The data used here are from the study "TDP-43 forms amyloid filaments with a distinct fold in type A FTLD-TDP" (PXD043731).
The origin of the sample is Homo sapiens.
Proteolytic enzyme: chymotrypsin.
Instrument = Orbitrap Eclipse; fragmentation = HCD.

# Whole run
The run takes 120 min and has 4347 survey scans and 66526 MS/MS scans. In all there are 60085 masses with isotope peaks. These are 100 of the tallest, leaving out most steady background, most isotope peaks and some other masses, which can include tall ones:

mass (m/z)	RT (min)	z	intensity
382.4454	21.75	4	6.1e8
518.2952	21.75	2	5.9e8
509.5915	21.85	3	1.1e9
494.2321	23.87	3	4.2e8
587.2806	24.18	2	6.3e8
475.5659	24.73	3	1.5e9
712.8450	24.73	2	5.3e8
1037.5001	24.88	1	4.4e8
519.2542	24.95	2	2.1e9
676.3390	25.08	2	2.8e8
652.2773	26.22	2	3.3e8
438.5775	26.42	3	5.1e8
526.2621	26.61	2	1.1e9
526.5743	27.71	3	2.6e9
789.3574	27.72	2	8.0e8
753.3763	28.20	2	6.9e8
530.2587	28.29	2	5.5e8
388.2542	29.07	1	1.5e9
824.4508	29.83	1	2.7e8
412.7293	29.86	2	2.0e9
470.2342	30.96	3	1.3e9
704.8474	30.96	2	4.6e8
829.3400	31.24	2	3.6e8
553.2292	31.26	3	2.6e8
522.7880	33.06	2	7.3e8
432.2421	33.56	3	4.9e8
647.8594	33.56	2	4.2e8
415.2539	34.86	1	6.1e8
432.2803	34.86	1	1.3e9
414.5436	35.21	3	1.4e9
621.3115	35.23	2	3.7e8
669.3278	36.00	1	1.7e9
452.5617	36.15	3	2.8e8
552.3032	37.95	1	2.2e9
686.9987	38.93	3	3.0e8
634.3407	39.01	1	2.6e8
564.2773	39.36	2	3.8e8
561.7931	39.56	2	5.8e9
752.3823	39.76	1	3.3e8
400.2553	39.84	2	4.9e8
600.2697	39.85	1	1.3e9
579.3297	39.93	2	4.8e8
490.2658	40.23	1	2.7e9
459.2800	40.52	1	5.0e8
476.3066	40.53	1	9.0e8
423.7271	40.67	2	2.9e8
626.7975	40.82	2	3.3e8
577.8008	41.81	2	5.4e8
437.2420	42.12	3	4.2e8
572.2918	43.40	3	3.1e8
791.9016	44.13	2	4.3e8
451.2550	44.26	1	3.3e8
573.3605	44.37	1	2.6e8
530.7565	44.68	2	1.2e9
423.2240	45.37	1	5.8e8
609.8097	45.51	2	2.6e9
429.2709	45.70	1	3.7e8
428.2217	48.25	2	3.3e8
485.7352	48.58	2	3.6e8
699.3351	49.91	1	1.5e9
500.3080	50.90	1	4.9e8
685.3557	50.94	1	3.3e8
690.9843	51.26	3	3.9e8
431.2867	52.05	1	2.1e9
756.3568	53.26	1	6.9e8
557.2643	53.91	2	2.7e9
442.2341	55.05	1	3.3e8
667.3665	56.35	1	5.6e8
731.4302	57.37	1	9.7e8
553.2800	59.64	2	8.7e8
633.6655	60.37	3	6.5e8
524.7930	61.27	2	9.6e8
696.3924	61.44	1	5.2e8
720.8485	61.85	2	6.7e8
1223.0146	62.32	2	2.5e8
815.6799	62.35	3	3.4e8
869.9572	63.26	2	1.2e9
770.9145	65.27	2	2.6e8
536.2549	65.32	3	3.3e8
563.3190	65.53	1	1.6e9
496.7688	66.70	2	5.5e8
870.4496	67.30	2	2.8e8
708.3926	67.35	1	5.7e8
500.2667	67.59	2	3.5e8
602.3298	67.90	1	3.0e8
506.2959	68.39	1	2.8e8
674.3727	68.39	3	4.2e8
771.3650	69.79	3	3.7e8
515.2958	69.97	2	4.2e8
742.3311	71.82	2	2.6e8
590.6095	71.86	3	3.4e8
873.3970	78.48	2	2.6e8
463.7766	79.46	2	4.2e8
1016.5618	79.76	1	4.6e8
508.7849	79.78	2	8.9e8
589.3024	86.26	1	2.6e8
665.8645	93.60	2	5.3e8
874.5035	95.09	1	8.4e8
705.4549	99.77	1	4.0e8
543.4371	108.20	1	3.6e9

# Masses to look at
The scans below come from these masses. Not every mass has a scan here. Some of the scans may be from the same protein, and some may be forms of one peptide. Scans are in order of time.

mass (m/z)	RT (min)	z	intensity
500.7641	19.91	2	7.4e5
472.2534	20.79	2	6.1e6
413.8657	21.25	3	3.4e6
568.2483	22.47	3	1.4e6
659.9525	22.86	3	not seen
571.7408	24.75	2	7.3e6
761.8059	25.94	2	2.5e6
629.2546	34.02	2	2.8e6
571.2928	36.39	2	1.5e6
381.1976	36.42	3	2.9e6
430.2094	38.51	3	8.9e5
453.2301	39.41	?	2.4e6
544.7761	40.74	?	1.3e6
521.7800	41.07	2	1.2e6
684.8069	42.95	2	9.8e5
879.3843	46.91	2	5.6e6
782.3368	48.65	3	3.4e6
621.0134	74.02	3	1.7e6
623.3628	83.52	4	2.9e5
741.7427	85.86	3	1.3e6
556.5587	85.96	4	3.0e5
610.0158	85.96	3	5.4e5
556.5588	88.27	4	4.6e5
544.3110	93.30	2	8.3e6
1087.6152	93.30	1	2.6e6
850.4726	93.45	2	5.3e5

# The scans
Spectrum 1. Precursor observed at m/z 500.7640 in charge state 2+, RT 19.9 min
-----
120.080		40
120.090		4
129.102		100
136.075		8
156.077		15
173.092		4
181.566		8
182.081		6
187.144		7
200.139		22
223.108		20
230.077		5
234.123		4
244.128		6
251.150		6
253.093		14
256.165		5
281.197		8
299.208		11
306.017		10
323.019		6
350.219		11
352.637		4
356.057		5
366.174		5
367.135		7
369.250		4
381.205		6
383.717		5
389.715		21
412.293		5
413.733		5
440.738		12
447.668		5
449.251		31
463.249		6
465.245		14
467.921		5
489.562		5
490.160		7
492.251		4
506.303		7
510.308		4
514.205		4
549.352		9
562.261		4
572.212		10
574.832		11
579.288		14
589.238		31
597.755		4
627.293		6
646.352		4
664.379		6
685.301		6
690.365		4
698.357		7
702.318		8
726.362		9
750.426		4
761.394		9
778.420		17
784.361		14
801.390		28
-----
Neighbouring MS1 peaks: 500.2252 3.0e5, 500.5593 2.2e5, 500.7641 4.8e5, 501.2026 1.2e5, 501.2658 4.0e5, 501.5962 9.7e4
Peaks accounted for: 223.11 y2 +FG, 589.24 y5 +HDN, 702.32 y6 +I, 801.39 y7 +V, 465.25 y8++ +K, 200.14 b2 +AK, 299.21 b3 +V, 412.29 b4 +I, 549.35 b5 +H, 664.38 b6 +D, 778.42 b7 +N, 389.72 b7++, 463.25 b8++ +F, 572.21 y5-NH3, 685.30 y6-NH3, 784.36 y7-NH3, 281.20 b3-H2O, 761.39 b7-NH3, 381.21 b7-NH3++, 750.43 a7, 492.25 precursor-NH3++, 230.08 internal DN, 251.15 internal IH, 253.09 internal HD, 350.22 internal VIH, 367.14 internal HDN, 514.21 internal HDNF, 120.08 imm(F)
What it could be: {"AKVIHDNFG": "confident"}
Protein: Glyceraldehyde-3-phosphate dehydrogenase (GAPDH, P04406)

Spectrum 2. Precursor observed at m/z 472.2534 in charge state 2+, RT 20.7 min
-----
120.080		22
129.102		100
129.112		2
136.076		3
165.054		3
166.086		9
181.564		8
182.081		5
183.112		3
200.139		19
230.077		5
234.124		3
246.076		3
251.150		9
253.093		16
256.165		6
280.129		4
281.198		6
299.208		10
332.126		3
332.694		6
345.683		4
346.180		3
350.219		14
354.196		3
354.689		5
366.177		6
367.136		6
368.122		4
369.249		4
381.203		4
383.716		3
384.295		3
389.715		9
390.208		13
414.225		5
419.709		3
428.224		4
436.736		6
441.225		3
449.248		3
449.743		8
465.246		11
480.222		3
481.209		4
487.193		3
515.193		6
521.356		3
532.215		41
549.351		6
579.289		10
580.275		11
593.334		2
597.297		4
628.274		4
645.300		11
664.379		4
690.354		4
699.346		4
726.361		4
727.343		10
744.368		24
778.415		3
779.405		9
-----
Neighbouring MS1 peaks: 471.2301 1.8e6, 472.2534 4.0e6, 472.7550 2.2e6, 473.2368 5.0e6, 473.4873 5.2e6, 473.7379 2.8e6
Relative to scan 1, this peptide measures about 57.02 Da lighter. Recurring here: scan 1's b2, b3, b5, b6, b7 and b7++. Moved by the same mass, divided by the ion's charge: scan 1's y2 to 166.09 (y1 here), y5 to 532.22 (y4 here), y6 to 645.30 (y5 here), y7 to 744.37 (y6 here), y8++ to 436.74 (y7++ here).
Peaks accounted for: 166.09 y1 +F, 280.13 y2 +N, 532.22 y4 +HD, 645.30 y5 +I, 744.37 y6 +V, 436.74 y7++ +K, 200.14 b2 +AK, 299.21 b3 +V, 549.35 b5 +IH, 664.38 b6 +D, 332.69 b6++, 778.42 b7 +N, 389.72 b7++, 515.19 y4-NH3, 628.27 y5-NH3, 726.36 y6-H2O, 727.34 y6-NH3, 428.22 y7-NH3++, 183.11 b2-NH3, 281.20 b3-H2O, 381.20 b7-NH3++, 521.36 a5, 230.08 internal DN, 251.15 internal IH, 253.09 internal HD, 350.22 internal VIH, 366.18 internal IHD, 367.14 internal HDN, 465.25 internal VIHD, 480.22 internal IHDN, 120.08 imm(F)
What it could be: {"AKVIHDNF": "confident"}
Protein: Glyceraldehyde-3-phosphate dehydrogenase (GAPDH, P04406)

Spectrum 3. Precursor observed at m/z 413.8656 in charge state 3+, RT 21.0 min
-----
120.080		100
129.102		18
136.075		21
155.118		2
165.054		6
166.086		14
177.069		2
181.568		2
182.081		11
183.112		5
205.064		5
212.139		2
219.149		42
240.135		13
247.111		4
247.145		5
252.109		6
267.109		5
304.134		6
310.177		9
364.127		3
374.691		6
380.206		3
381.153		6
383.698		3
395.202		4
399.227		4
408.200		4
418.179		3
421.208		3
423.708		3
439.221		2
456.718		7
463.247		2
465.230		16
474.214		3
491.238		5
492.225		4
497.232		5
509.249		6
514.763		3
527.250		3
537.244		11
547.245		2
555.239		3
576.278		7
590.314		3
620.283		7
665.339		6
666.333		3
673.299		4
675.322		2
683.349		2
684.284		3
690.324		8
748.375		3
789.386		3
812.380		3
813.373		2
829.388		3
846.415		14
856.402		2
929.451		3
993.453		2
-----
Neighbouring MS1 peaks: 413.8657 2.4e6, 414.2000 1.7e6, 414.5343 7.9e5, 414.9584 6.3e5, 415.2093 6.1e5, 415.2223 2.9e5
Peaks accounted for: 182.08 y1 +Y, 310.18 y2 +K, 439.22 y3 +E, 576.28 y4 +H, 690.32 y5 +N, 789.39 y6 +V, 395.20 y6++, 846.42 y7 +G, 423.71 y7++, 993.45 y8 +M[Oxidation], 497.23 y8++, 247.15 b2 +FV, 421.21 y3-H2O, 673.30 y5-NH3, 829.39 y7-NH3, 929.45 y8-CH4SO, 465.23 y8-CH4SO++, 219.15 a2, 177.07 internal M[Oxidation]G-CO, 205.06 internal M[Oxidation]G, 247.11 internal VM[Oxidation], 252.11 internal NH, 267.11 internal HE, 304.13 internal VM[Oxidation]G, 381.15 internal NHE, 408.20 internal GVNH, 418.18 internal M[Oxidation]GVN, 509.25 internal NHEK, 120.08 imm(F), 136.08 imm(Y)
What it could be: {"FVM[Oxidation]GVNHEKY": "confident"}
Protein: Glyceraldehyde-3-phosphate dehydrogenase (GAPDH, P04406)

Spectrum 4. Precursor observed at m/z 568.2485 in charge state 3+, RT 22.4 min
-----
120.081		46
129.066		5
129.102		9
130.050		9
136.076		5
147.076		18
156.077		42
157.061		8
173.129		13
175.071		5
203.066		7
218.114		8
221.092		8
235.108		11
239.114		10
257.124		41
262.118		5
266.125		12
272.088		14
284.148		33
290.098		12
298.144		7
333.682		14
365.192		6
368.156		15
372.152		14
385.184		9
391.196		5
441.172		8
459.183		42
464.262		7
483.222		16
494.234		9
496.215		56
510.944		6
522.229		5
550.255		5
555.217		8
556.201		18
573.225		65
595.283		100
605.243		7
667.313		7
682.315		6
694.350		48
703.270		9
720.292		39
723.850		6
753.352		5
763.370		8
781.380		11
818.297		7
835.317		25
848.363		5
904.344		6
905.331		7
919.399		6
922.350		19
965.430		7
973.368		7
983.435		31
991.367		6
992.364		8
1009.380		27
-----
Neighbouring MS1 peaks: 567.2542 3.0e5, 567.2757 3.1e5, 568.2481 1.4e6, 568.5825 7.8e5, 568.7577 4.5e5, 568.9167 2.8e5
Peaks accounted for: 156.08 y1 +H, 257.12 y2 +T, 129.07 y2++, 372.15 y3 +D, 459.18 y4 +S, 573.23 y5 +N, 720.29 y6 +F, 835.32 y7 +D, 922.35 y8 +S, 1009.38 y9 +S, 368.16 b3 +TEH, 496.22 b4 +Q, 595.28 b5 +V, 298.14 b5++, 694.35 b6 +V, 781.38 b7 +S, 391.20 b7++, 983.44 b9 +SD, 239.11 y2-H2O, 441.17 y4-H2O, 221.09 y4-H2O++, 555.22 y5-H2O, 556.20 y5-NH3, 703.27 y6-NH3, 818.30 y7-NH3, 904.34 y8-H2O, 905.33 y8-NH3, 991.37 y9-H2O, 992.36 y9-NH3, 763.37 b7-H2O, 965.43 b9-H2O, 483.22 b9-H2O++, 147.08 internal SS-CO, 157.06 internal SS-H2O, 175.07 internal SS, 203.07 internal SD, 262.12 internal FN, 266.13 internal HQ, 272.09 internal SSD-H2O, 290.10 internal SSD, 365.19 internal HQV, 464.26 internal HQVV, 494.23 internal EHQV, 120.08 imm(F)
What it could be: {"TEHQVVSSDFNSDTH": "confident"}
Protein: Glyceraldehyde-3-phosphate dehydrogenase (GAPDH, P04406)

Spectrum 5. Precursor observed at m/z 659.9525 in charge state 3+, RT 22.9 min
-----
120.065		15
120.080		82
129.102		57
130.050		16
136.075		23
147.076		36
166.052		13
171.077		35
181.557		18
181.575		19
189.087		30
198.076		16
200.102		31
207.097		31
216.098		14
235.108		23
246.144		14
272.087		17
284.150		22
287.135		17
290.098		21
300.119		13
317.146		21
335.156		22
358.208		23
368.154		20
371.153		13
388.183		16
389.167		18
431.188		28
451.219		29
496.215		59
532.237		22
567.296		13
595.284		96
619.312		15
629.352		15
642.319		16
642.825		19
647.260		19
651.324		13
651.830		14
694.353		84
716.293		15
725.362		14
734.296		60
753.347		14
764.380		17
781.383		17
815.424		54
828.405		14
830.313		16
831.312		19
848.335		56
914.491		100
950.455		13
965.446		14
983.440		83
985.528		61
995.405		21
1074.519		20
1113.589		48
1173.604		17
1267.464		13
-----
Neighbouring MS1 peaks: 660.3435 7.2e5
Against scan 4, the neutral mass is about 275.11 Da heavier. Shared peaks include that scan's b3, b4, b5, b6, b7 and b9. Shifted by that mass: scan 4's y1 to 431.19 (y4 here), y2 to 532.24 (y5 here), y3 to 647.26 (y6 here), y4 to 734.30 (y7 here), y5 to 848.34 (y8 here).
Peaks accounted for: 120.07 y1 +T, 207.10 y2 +S, 431.19 y4 +HS, 216.10 y4++, 532.24 y5 +T, 647.26 y6 +D, 734.30 y7 +S, 848.34 y8 +N, 995.41 y9 +F, 368.15 b3 +TEH, 496.22 b4 +Q, 595.28 b5 +V, 694.35 b6 +V, 781.38 b7 +S, 983.44 b9 +SD, 189.09 y2-H2O, 716.29 y7-H2O, 831.31 y8-NH3, 1267.46 y12-NH3, 272.09 internal SSD-H2O, 290.10 internal SSD, 389.17 internal VSSD, 120.08 imm(F)
What it could be: {"TEHQVVSSDFNSDTHSST": "confident"}
Protein: Glyceraldehyde-3-phosphate dehydrogenase (GAPDH, P04406)

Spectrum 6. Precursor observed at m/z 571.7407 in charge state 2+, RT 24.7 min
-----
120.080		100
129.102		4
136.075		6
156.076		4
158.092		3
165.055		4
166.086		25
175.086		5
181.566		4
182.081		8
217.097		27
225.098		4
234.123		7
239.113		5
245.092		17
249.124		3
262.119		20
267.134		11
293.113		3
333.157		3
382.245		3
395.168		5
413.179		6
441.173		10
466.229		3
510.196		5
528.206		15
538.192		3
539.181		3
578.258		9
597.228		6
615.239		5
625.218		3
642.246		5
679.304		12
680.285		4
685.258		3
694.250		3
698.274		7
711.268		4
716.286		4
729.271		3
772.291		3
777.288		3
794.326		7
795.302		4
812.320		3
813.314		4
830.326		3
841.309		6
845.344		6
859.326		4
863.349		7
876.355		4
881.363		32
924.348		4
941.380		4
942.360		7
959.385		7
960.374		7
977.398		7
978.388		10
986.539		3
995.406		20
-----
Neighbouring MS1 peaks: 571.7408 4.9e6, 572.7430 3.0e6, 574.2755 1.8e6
Peaks accounted for: 166.09 y1 +F, 267.13 y2 +T, 578.26 y5 +HSS, 679.30 y6 +T, 794.33 y7 +D, 881.36 y8 +S, 995.41 y9 +N, 262.12 b2 +FN, 395.17 b7++, 876.36 b8 +S, 977.40 b9 +T, 249.12 y2-H2O, 863.35 y8-H2O, 978.39 y9-NH3, 245.09 b2-NH3, 685.26 b6-NH3, 772.29 b7-NH3, 859.33 b8-NH3, 959.39 b9-H2O, 960.37 b9-NH3, 234.12 a2, 225.10 internal HS, 239.11 internal TH, 413.18 internal THSS, 441.17 internal SDTH, 120.08 imm(F)
What it could be: {"FNSDTHSSTF": "confident"}
Protein: Glyceraldehyde-3-phosphate dehydrogenase (GAPDH, P04406)

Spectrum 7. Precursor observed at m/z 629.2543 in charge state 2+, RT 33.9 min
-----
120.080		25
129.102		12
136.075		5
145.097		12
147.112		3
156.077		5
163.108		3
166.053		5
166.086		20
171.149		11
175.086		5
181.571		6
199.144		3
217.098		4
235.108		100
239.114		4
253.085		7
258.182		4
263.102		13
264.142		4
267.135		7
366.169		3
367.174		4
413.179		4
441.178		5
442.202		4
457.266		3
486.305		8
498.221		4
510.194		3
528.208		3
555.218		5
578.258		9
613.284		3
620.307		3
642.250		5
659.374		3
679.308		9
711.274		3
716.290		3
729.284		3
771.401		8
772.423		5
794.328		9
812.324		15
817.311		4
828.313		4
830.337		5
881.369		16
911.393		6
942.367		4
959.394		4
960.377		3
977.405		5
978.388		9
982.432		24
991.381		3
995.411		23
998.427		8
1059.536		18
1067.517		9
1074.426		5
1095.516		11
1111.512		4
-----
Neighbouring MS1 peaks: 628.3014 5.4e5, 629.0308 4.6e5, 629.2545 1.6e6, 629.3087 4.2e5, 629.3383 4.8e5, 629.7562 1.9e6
Against scan 6, the neutral mass is about 115.03 Da heavier. Recurring here: scan 6's y1, y2, y5, y6, y7, y8 and y9. Shifted by that mass: scan 6's b8 to 991.38 (b9 here).
Peaks accounted for: 166.09 y1 +F, 267.14 y2 +T, 578.26 y5 +HSS, 679.31 y6 +T, 794.33 y7 +D, 881.37 y8 +S, 441.18 y8++, 995.41 y9 +N, 263.10 b2 +DF, 817.31 b7, 991.38 b9 +SS, 977.41 y9-H2O, 978.39 y9-NH3, 1074.43 b10-H2O, 235.11 a2, 239.11 internal TH, 413.18 internal THSS, 120.08 imm(F)
What it could be: {"DFNSDTHSSTF": "confident"}
Protein: Glyceraldehyde-3-phosphate dehydrogenase (GAPDH, P04406)

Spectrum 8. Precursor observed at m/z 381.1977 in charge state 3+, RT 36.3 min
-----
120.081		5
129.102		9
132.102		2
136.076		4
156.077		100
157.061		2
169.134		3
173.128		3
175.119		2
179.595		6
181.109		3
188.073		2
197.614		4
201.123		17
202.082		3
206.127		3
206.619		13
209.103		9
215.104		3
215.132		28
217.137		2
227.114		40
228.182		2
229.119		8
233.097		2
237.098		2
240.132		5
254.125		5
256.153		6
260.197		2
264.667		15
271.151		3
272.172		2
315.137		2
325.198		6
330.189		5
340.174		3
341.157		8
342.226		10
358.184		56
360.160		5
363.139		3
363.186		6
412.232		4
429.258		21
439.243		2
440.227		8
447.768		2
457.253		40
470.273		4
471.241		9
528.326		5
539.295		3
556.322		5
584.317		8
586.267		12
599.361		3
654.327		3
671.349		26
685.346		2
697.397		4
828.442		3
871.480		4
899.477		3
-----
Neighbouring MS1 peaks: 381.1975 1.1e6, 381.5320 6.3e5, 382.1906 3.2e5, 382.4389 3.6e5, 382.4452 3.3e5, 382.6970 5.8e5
Peaks accounted for: 156.08 y1 +H, 227.11 y2 +A, 471.24 y4 +LM, 586.27 y5 +D, 685.35 y6 +V, 202.08 b2 +SN, 358.18 b3 +R, 179.60 b3++, 457.25 b4 +V, 556.32 b5 +V, 671.35 b6 +D, 209.10 y2-H2O, 340.17 b3-H2O, 341.16 b3-NH3, 439.24 b4-H2O, 440.23 b4-NH3, 539.30 b5-NH3, 654.33 b6-NH3, 330.19 a3, 429.26 a4, 528.33 a5, 201.12 internal DL-CO, 215.10 internal VD, 229.12 internal DL, 271.15 internal NR, 360.16 internal DLM, 470.27 internal RVVD
What it could be: {"SNRVVDLMAH": "confident"}
Protein: Glyceraldehyde-3-phosphate dehydrogenase (GAPDH, P04406)

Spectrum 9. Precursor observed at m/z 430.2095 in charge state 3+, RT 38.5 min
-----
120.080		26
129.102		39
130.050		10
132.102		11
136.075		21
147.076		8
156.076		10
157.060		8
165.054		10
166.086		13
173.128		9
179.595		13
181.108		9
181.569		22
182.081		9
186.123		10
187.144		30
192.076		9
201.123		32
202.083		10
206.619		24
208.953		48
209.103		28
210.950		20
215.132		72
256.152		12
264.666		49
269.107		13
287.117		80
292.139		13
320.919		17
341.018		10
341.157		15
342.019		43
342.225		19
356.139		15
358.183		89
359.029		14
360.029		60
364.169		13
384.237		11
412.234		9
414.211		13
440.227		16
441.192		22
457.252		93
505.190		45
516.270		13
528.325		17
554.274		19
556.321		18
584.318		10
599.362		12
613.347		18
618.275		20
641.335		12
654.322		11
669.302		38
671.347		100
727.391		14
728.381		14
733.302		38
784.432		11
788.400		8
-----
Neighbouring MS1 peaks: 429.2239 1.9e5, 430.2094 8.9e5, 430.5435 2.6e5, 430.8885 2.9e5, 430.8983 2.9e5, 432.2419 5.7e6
Relative to scan 8, this peptide measures about 147.04 Da heavier. Recurring here: that scan's b2, b3, b3++, b4, b5 and b6. Shifted by that mass: scan 8's y4 to 618.28 (y5 here), y5 to 733.30 (y6 here).
Peaks accounted for: 287.12 y2 +HM, 505.19 y4 +M[Oxidation]A, 618.28 y5 +L, 733.30 y6 +D, 202.08 b2 +SN, 358.18 b3 +R, 179.60 b3++, 457.25 b4 +V, 556.32 b5 +V, 671.35 b6 +D, 784.43 b7 +L, 269.11 y2-H2O, 441.19 y4-CH4SO, 554.27 y5-CH4SO, 669.30 y6-CH4SO, 341.16 b3-NH3, 440.23 b4-NH3, 654.32 b6-NH3, 528.33 a5, 356.14 internal M[Oxidation]AH
What it could be: {"SNRVVDLM[Oxidation]AHM": "confident"}
Protein: Glyceraldehyde-3-phosphate dehydrogenase (GAPDH, P04406)

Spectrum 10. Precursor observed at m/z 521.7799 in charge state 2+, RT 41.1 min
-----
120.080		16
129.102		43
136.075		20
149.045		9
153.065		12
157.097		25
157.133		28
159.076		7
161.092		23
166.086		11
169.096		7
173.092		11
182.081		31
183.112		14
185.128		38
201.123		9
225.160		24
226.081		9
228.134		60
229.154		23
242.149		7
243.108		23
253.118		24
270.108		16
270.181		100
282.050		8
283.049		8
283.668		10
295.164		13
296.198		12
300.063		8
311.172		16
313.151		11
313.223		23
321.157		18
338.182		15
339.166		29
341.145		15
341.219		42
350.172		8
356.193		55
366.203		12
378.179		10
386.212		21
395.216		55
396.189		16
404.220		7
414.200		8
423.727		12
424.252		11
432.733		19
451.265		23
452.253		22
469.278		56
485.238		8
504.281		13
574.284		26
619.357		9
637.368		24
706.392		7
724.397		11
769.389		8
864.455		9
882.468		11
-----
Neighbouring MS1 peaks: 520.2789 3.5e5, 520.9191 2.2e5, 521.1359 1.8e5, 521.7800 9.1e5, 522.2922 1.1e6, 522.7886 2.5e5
Peaks accounted for: 161.09 y2 +AA, 574.28 y7, 243.11 b2 +QN, 356.19 b3 +I, 469.28 b4 +I, 637.37 b6 +PA, 724.40 b7 +S, 882.47 b9 +TG, 226.08 b2-NH3, 338.18 b3-H2O, 339.17 b3-NH3, 451.27 b4-H2O, 452.25 b4-NH3, 619.36 b6-H2O, 706.39 b7-H2O, 864.46 b9-H2O, 341.22 internal NII, 414.20 internal PASTG, 485.24 internal PASTGA
What it could be: {"QNIIPASTGAA": "confident"}
Protein: Glyceraldehyde-3-phosphate dehydrogenase (GAPDH, P04406) (or a close relative)

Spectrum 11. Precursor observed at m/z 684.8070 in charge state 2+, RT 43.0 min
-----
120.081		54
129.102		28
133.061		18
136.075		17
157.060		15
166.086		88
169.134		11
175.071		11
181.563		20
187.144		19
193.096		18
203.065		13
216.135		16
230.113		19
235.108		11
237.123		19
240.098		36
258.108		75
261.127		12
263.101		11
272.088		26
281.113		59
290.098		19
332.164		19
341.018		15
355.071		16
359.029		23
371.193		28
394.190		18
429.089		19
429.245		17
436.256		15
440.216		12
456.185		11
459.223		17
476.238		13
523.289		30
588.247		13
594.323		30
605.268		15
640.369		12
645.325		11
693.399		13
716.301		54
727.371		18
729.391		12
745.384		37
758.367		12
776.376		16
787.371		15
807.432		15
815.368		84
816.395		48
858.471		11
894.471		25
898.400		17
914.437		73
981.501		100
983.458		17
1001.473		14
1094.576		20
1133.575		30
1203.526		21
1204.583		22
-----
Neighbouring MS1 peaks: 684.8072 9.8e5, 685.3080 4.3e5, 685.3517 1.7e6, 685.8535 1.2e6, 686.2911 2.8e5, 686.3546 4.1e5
Peaks accounted for: 166.09 y1 +F, 281.11 y2 +D, 588.25 b5, 716.30 b6 +Q, 815.37 b7 +V, 914.44 b8 +V, 1001.47 b9 +S, 1203.53 b11 +SD, 263.10 y2-H2O, 983.46 b9-H2O, 193.10 a2, 787.37 a7, 272.09 internal SSD-H2O, 290.10 internal SSD, 120.08 imm(F), 136.08 imm(Y)
What it could be: {"GYTEHQVVSSDF": "confident"}
Protein: Glyceraldehyde-3-phosphate dehydrogenase (GAPDH, P04406)

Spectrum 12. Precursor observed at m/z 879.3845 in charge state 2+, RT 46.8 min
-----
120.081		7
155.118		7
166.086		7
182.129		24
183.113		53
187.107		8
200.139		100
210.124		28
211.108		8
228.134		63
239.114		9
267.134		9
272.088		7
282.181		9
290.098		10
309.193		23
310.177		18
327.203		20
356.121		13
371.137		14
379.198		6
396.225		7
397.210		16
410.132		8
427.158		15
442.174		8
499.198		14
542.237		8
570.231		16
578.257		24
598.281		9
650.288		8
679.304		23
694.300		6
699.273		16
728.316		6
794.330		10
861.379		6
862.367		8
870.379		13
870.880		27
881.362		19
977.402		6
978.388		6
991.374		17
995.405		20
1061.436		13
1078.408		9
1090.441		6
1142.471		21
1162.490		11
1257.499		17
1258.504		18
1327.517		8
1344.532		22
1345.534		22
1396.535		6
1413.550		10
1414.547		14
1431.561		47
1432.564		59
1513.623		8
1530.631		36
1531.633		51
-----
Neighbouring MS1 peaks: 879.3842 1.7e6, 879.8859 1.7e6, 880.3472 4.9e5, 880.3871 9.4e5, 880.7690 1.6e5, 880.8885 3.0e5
Compared with scan 7, this peptide measures about 500.26 Da heavier. Recurring here: scan 7's y1, y2, y5, y6, y7, y8 and y9.
Peaks accounted for: 166.09 y1 +F, 267.13 y2 +T, 578.26 y5 +HSS, 679.30 y6 +T, 794.33 y7 +D, 881.36 y8 +S, 995.41 y9 +N, 1142.47 y10 +F, 1257.50 y11 +D, 1344.53 y12 +S, 1431.56 y13 +S, 1530.63 y14 +V, 228.13 b2 +QV, 327.20 b3 +V, 977.40 y9-H2O, 978.39 y9-NH3, 1327.52 y12-NH3, 1413.55 y13-H2O, 1414.55 y13-NH3, 210.12 b2-H2O, 211.11 b2-NH3, 309.19 b3-H2O, 310.18 b3-NH3, 396.23 b4-H2O, 397.21 b4-NH3, 598.28 b6-H2O, 1162.49 b11-H2O, 650.29 b12-H2O++, 200.14 a2, 870.38 precursor-H2O++, 187.11 internal VS, 239.11 internal TH, 272.09 internal SSD-H2O, 290.10 internal SSD, 120.08 imm(F), 870.88 precursor-H2O++ isotope, 1258.50 y11 isotope, 1345.53 y12 isotope, 1432.56 y13 isotope, 1531.63 y14 isotope
What it could be: {"QVVSSDFNSDTHSSTF": "confident"}
Protein: Glyceraldehyde-3-phosphate dehydrogenase (GAPDH, P04406)

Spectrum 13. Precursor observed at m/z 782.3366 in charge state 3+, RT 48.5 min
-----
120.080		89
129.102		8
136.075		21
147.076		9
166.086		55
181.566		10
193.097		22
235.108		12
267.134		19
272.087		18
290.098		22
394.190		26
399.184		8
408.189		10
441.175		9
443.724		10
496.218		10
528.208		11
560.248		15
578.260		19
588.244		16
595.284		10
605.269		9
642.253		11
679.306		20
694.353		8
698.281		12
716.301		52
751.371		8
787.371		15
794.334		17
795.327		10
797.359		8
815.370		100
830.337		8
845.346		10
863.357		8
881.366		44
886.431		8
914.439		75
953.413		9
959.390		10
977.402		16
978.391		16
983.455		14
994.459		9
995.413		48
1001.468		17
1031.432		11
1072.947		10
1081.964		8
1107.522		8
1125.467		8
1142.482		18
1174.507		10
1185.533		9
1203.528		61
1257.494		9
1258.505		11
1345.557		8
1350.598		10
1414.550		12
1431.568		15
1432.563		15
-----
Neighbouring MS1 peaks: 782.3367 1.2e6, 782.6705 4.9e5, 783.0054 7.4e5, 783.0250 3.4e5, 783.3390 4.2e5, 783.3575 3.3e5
Against scan 12, the neutral mass is about 587.23 Da heavier. Shared peaks include scan 12's y5, y6, y7, y8, y9, y10, y11 and y13. Shifted by that mass: that scan's b2 to 815.37 (b7 here), b3 to 914.44 (b8 here).
Peaks accounted for: 166.09 y1 +F, 267.13 y2 +T, 578.26 y5 +HSS, 679.31 y6 +T, 794.33 y7 +D, 881.37 y8 +S, 995.41 y9 +N, 1142.48 y10 +F, 1257.49 y11 +D, 1431.57 y13 +SS, 588.24 b5, 716.30 b6 +Q, 815.37 b7 +V, 408.19 b7++, 914.44 b8 +V, 1001.47 b9 +S, 1203.53 b11 +SD, 1350.60 b12 +F, 560.25 y5-H2O, 863.36 y8-H2O, 977.40 y9-H2O, 978.39 y9-NH3, 1414.55 y13-NH3, 797.36 b7-H2O, 399.18 b7-H2O++, 983.46 b9-H2O, 1185.53 b11-H2O, 1031.43 b19-NH3++, 193.10 a2, 787.37 a7, 272.09 internal SSD-H2O, 290.10 internal SSD, 441.18 internal SDTH, 496.22 internal TEHQ, 120.08 imm(F), 136.08 imm(Y), 1258.51 y11 isotope, 1432.56 y13 isotope
What it could be: {"GYTEHQVVSSDFNSDTHSSTF": "confident"}
Protein: Glyceraldehyde-3-phosphate dehydrogenase (GAPDH, P04406)

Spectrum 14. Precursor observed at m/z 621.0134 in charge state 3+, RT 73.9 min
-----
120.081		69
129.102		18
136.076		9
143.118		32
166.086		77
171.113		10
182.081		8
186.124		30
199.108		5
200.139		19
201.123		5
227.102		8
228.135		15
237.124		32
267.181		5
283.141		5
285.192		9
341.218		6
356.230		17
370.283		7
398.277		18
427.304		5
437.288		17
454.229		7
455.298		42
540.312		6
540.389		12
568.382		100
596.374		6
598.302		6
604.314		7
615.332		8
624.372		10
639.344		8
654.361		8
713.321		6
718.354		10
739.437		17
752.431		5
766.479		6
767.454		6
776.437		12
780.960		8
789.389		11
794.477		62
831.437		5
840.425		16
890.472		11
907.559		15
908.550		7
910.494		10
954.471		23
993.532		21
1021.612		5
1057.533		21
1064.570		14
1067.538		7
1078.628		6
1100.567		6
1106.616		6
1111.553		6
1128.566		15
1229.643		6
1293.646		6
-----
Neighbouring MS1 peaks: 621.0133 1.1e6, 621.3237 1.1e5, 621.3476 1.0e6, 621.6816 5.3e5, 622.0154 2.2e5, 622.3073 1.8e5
Peaks accounted for: 166.09 y1 +F, 237.12 y2 +A, 840.43 y8, 954.47 y9 +N, 1293.65 y12 +PEL, 171.11 b2 +AV, 228.14 b3 +G, 356.23 b4 +K, 455.30 b5 +V, 568.38 b6 +I, 794.48 b8 +PE, 907.56 b9 +L, 1021.61 b10 +N, 1078.63 b11 +G, 739.44 b15++, 890.47 y9-CH4SO, 437.29 b5-H2O, 143.12 a2, 200.14 a3, 427.30 a5, 540.39 a6, 766.48 a8, 615.33 precursor-NH3+++, 186.12 internal GK, 199.11 internal PE-CO, 227.10 internal PE, 285.19 internal VGK, 398.28 internal GKVI, 454.23 internal PELN, 639.34 internal PELNGK, 120.08 imm(F)
What it could be: {"AVGKVIPELNGKLTGM[Oxidation]AF": "confident"}
Protein: Glyceraldehyde-3-phosphate dehydrogenase (GAPDH, P04406)

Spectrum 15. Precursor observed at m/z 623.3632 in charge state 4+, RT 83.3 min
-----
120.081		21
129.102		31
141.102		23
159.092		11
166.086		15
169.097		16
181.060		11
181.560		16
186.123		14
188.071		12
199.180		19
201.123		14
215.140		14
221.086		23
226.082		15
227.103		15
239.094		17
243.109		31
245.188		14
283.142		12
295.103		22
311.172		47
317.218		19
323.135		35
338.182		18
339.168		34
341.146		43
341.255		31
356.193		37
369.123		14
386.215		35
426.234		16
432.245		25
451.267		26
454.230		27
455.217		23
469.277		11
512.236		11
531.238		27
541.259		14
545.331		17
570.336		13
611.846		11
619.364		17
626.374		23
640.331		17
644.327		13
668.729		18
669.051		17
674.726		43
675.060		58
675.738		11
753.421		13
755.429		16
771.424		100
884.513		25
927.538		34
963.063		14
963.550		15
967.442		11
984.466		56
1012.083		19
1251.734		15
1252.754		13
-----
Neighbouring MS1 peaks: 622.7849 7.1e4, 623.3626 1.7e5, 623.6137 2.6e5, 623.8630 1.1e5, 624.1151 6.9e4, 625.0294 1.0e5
Against scan 10, the neutral mass is about 1447.88 Da heavier. Shared peaks include scan 10's b2, b3 and b4.
Peaks accounted for: 317.22 y3 +GKL, 432.25 y4 +N[Deamidated], 545.33 y5 +L, 771.42 y7 +PE, 386.22 y7++, 884.51 y8 +I, 927.54 y19++, 963.06 y20++ +A, 674.73 y21+++ +P, 243.11 b2 +QN, 356.19 b3 +I, 469.28 b4 +I, 753.42 y7-H2O, 226.08 b2-NH3, 338.18 b3-H2O, 339.17 b3-NH3, 451.27 b4-H2O, 341.26 internal KVI, 455.22 internal PELN[Deamidated], 512.24 internal PELN[Deamidated]G, 640.33 internal PELN[Deamidated]GK, 675.06 y21+++ isotope
What it could be: {"QNIIPASTGAAKAVGKVIPELN[Deamidated]GKL": "probable"}
Protein: Glyceraldehyde-3-phosphate dehydrogenase (GAPDH, P04406)

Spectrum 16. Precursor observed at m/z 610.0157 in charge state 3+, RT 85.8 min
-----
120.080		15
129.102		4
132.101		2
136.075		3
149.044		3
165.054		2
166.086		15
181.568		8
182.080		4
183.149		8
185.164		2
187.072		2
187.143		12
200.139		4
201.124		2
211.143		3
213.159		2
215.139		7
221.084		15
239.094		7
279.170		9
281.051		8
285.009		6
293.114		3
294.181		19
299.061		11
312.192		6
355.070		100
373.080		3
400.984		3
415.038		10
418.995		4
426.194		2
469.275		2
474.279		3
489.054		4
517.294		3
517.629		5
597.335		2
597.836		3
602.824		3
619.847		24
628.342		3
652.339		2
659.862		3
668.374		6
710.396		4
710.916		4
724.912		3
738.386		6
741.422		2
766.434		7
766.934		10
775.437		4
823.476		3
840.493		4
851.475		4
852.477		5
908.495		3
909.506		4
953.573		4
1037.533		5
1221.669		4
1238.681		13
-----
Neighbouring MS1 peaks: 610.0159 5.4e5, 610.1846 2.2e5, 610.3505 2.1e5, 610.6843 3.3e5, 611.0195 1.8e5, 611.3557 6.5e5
Peaks accounted for: 166.09 y1 +F, 279.17 y2 +I, 200.14 b2 +KA, 628.34 b6, 741.42 b7 +L, 840.49 b8 +V, 953.57 b9 +I, 1238.68 b12 +NGN, 619.85 b12++, 668.37 b13++ +P, 724.91 b14++ +I, 775.44 b15++ +T, 426.19 b4-NH3, 1221.67 b12-NH3, 659.86 b13-NH3++, 766.43 b15-H2O++, 294.18 internal PIT-H2O, 312.19 internal PIT, 120.08 imm(F), 766.93 b15-H2O++ isotope
What it could be: {"KAENGKLVINGNPITIF": "confident"}
Protein: Glyceraldehyde-3-phosphate dehydrogenase (GAPDH, P04406)

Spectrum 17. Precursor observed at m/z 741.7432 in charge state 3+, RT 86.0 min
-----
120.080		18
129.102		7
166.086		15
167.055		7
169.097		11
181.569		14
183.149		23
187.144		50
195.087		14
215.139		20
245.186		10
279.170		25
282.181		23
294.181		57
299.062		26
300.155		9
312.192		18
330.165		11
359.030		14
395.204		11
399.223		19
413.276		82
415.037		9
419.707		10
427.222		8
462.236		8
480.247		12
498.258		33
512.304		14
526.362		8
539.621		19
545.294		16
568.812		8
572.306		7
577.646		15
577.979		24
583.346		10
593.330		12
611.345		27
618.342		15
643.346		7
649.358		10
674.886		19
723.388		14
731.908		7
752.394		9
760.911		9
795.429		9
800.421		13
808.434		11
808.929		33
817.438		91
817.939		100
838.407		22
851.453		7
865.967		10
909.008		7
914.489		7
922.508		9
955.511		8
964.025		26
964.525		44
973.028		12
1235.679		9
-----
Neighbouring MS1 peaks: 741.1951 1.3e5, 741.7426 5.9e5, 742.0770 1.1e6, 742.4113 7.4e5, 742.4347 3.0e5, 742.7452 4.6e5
Relative to scan 16, this peptide measures about 395.18 Da heavier. Recurring here: scan 16's y1 and y2. Moved by the same mass, divided by the ion's charge: scan 16's b8 to 1235.68 (b12 here), b12++ to 817.44 (b16++ here), b13++ to 865.97 (b17++ here), b14++ to 922.51 (b18++ here), b15++ to 973.03 (b19++ here).
Peaks accounted for: 166.09 y1 +F, 279.17 y2 +I, 195.09 b2 +HG, 395.20 b4 +TV, 723.39 b7 +KAE, 838.41 b8 +N[Deamidated], 419.71 b8++, 568.81 b11++ +GKL, 1235.68 b12 +V, 618.34 b12++, 674.89 b13++ +I, 731.91 b14++ +N, 817.44 b16++ +GN, 865.97 b17++ +P, 922.51 b18++ +I, 973.03 b19++ +T, 808.43 b16-H2O++, 808.93 b16-NH3++, 964.03 b19-H2O++, 964.53 b19-NH3++, 294.18 internal PIT-H2O, 312.19 internal PIT, 120.08 imm(F), 817.94 b16++ isotope
What it could be: {"HGTVKAEN[Deamidated]GKLVINGNPITIF": "confident"}
Protein: Glyceraldehyde-3-phosphate dehydrogenase (GAPDH, P04406)

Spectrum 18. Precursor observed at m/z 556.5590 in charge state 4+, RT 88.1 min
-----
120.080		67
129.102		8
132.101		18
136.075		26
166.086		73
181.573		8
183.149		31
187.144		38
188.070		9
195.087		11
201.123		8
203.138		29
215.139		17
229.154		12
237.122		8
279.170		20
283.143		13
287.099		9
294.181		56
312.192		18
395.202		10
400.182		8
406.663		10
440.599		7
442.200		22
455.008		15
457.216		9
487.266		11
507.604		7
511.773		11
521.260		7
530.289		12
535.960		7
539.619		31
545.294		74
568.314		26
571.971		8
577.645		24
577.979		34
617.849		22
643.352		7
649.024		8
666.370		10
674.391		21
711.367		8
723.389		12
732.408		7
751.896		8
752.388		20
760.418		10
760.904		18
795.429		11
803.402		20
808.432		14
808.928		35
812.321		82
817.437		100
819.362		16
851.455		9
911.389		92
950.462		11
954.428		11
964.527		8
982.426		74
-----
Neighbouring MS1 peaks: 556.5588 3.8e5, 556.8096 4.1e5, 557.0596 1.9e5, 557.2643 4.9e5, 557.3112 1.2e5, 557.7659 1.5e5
Same neutral mass as scan 17, in a different charge state, but 2 min later. A modification may sit on another residue here, which would move the fragments between the two sites. The peaks in common include scan 17's b2, b4, b16++, y1 and y2.
Peaks accounted for: 166.09 y1 +F, 279.17 y2 +I, 195.09 b2 +HG, 395.20 b4 +TV, 511.77 b10++, 568.31 b11++ +L, 617.85 b12++ +V, 674.39 b13++ +I, 760.42 b15++ +N[Deamidated]G, 817.44 b16++ +N, 545.29 b16+++, 577.65 b17+++ +P, 649.02 b19+++ +IT, 751.90 b15-NH3++, 808.43 b16-H2O++, 808.93 b16-NH3++, 287.10 internal N[Deamidated]GN, 294.18 internal PIT-H2O, 312.19 internal PIT, 400.18 internal IN[Deamidated]GN, 120.08 imm(F), 577.98 b17+++ isotope
What it could be: {"HGTVKAENGKLVIN[Deamidated]GNPITIF": "probable"}
Protein: Glyceraldehyde-3-phosphate dehydrogenase (GAPDH, P04406)

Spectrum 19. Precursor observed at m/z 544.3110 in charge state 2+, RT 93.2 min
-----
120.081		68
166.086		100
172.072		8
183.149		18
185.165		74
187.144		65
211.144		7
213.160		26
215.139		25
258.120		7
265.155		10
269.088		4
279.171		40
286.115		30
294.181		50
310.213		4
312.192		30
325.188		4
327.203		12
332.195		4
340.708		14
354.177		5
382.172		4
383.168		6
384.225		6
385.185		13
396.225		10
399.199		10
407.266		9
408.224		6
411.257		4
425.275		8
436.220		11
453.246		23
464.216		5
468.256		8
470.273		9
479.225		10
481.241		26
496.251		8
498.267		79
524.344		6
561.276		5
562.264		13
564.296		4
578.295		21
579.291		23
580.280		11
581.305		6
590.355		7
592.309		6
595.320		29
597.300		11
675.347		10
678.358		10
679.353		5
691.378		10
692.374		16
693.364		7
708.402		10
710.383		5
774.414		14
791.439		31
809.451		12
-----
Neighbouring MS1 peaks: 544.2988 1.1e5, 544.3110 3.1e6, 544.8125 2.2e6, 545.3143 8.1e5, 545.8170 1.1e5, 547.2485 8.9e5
Compared with scan 16, this peptide measures about 740.42 Da lighter. Recurring here: that scan's y1 and y2. Shifted by that mass: scan 16's b9 to 213.16 (b2 here), b12 to 498.27 (b5 here).
Peaks accounted for: 166.09 y1 +F, 279.17 y2 +I, 590.36 y5 +PIT, 213.16 b2 +VI, 327.20 b3 +N, 384.23 b4 +G, 498.27 b5 +N, 595.32 b6 +P, 708.40 b7 +I, 809.45 b8 +T, 481.24 b5-NH3, 578.30 b6-NH3, 691.38 b7-NH3, 791.44 b8-H2O, 185.17 a2, 470.27 a5, 172.07 internal NG, 183.15 internal PI-CO, 187.14 internal IT-CO, 211.14 internal PI, 215.14 internal IT, 286.12 internal NGN, 294.18 internal PIT-H2O, 312.19 internal PIT, 325.19 internal NPI, 383.17 internal NGNP, 399.20 internal INGN, 425.28 internal PITI, 120.08 imm(F)
What it could be: {"VINGNPITIF": "confident"}
Protein: Glyceraldehyde-3-phosphate dehydrogenase (GAPDH, P04406)

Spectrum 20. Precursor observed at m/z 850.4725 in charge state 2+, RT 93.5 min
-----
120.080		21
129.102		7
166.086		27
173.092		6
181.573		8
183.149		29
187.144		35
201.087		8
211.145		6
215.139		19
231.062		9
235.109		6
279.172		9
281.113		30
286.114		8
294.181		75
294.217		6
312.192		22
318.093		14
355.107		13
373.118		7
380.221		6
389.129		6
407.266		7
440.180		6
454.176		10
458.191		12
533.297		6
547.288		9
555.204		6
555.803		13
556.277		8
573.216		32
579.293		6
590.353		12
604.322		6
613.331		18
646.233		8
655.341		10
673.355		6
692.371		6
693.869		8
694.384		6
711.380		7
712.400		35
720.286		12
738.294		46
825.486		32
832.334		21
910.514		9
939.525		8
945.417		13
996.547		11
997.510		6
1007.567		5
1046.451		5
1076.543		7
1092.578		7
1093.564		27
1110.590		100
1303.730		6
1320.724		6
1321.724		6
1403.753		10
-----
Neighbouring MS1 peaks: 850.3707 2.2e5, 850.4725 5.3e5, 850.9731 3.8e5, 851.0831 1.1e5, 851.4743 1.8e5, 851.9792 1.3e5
Against scan 16, the neutral mass is about 128.09 Da lighter. Recurring here: that scan's y1 and y2. Moved by the same mass, divided by the ion's charge: that scan's b7 to 613.33 (b6 here), b8 to 712.40 (b7 here), b9 to 825.49 (b8 here), b12 to 1110.59 (b11 here), b12++ to 555.80 (b11++ here).
Peaks accounted for: 166.09 y1 +F, 279.17 y2 +I, 380.22 y3 +T, 590.35 y5 +PI, 201.09 b2 +AE, 613.33 b6, 712.40 b7 +V, 825.49 b8 +I, 939.53 b9 +N, 996.55 b10 +G, 1110.59 b11 +N, 555.80 b11++, 604.32 b12++ +P, 1320.72 b13 +I, 711.38 b14++ +T, 694.38 b7-H2O, 1092.58 b11-H2O, 1093.56 b11-NH3, 547.29 b11-NH3++, 1403.75 b14-H2O, 173.09 a2, 183.15 internal PI-CO, 187.14 internal IT-CO, 211.15 internal PI, 215.14 internal IT, 286.11 internal NGN, 294.18 internal PIT-H2O, 312.19 internal PIT, 120.08 imm(F), 1321.72 b13 isotope
What it could be: {"AENGKLVINGNPITIF": "confident"}
Protein: Glyceraldehyde-3-phosphate dehydrogenase (GAPDH, P04406)

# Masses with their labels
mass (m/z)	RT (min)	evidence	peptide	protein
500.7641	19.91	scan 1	AKVIHDNFG	GAPDH
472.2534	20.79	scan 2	AKVIHDNF	GAPDH
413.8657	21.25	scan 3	FVM[Oxidation]GVNHEKY	GAPDH
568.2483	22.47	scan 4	TEHQVVSSDFNSDTH	GAPDH
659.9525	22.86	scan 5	TEHQVVSSDFNSDTHSST	GAPDH
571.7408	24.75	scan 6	FNSDTHSSTF	GAPDH
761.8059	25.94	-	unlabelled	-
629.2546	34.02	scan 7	DFNSDTHSSTF	GAPDH
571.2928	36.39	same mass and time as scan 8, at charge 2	SNRVVDLMAH	GAPDH
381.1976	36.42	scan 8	SNRVVDLMAH	GAPDH
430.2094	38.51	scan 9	SNRVVDLM[Oxidation]AHM	GAPDH
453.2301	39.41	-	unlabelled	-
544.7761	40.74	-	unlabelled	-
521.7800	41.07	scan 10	QNIIPASTGAA	GAPDH (or a close relative)
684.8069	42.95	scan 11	GYTEHQVVSSDF	GAPDH
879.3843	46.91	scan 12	QVVSSDFNSDTHSSTF	GAPDH
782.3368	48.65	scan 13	GYTEHQVVSSDFNSDTHSSTF	GAPDH
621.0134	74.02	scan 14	AVGKVIPELNGKLTGM[Oxidation]AF	GAPDH
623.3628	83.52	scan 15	QNIIPASTGAAKAVGKVIPELN[Deamidated]GKL	GAPDH
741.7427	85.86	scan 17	HGTVKAEN[Deamidated]GKLVINGNPITIF	GAPDH
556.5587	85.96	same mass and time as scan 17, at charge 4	HGTVKAEN[Deamidated]GKLVINGNPITIF	GAPDH
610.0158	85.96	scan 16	KAENGKLVINGNPITIF	GAPDH
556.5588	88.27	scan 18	HGTVKAENGKLVIN[Deamidated]GNPITIF	GAPDH
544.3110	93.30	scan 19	VINGNPITIF	GAPDH
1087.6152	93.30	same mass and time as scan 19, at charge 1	VINGNPITIF	GAPDH
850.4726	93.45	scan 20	AENGKLVINGNPITIF	GAPDH

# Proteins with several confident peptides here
- Scans 1, 2, 3, 4, 5, 6, 7, 8, 9, 10, 11, 12, 13, 14, 15, 16, 17, 18, 19 and 20: 19 peptides of Glyceraldehyde-3-phosphate dehydrogenase (GAPDH, P04406). These scans cover residues 57-77, 131-140, 161-169, 204-233, 275-295 and 321-331 of its 335 residues. 1 of the peptides could also come from a close relative.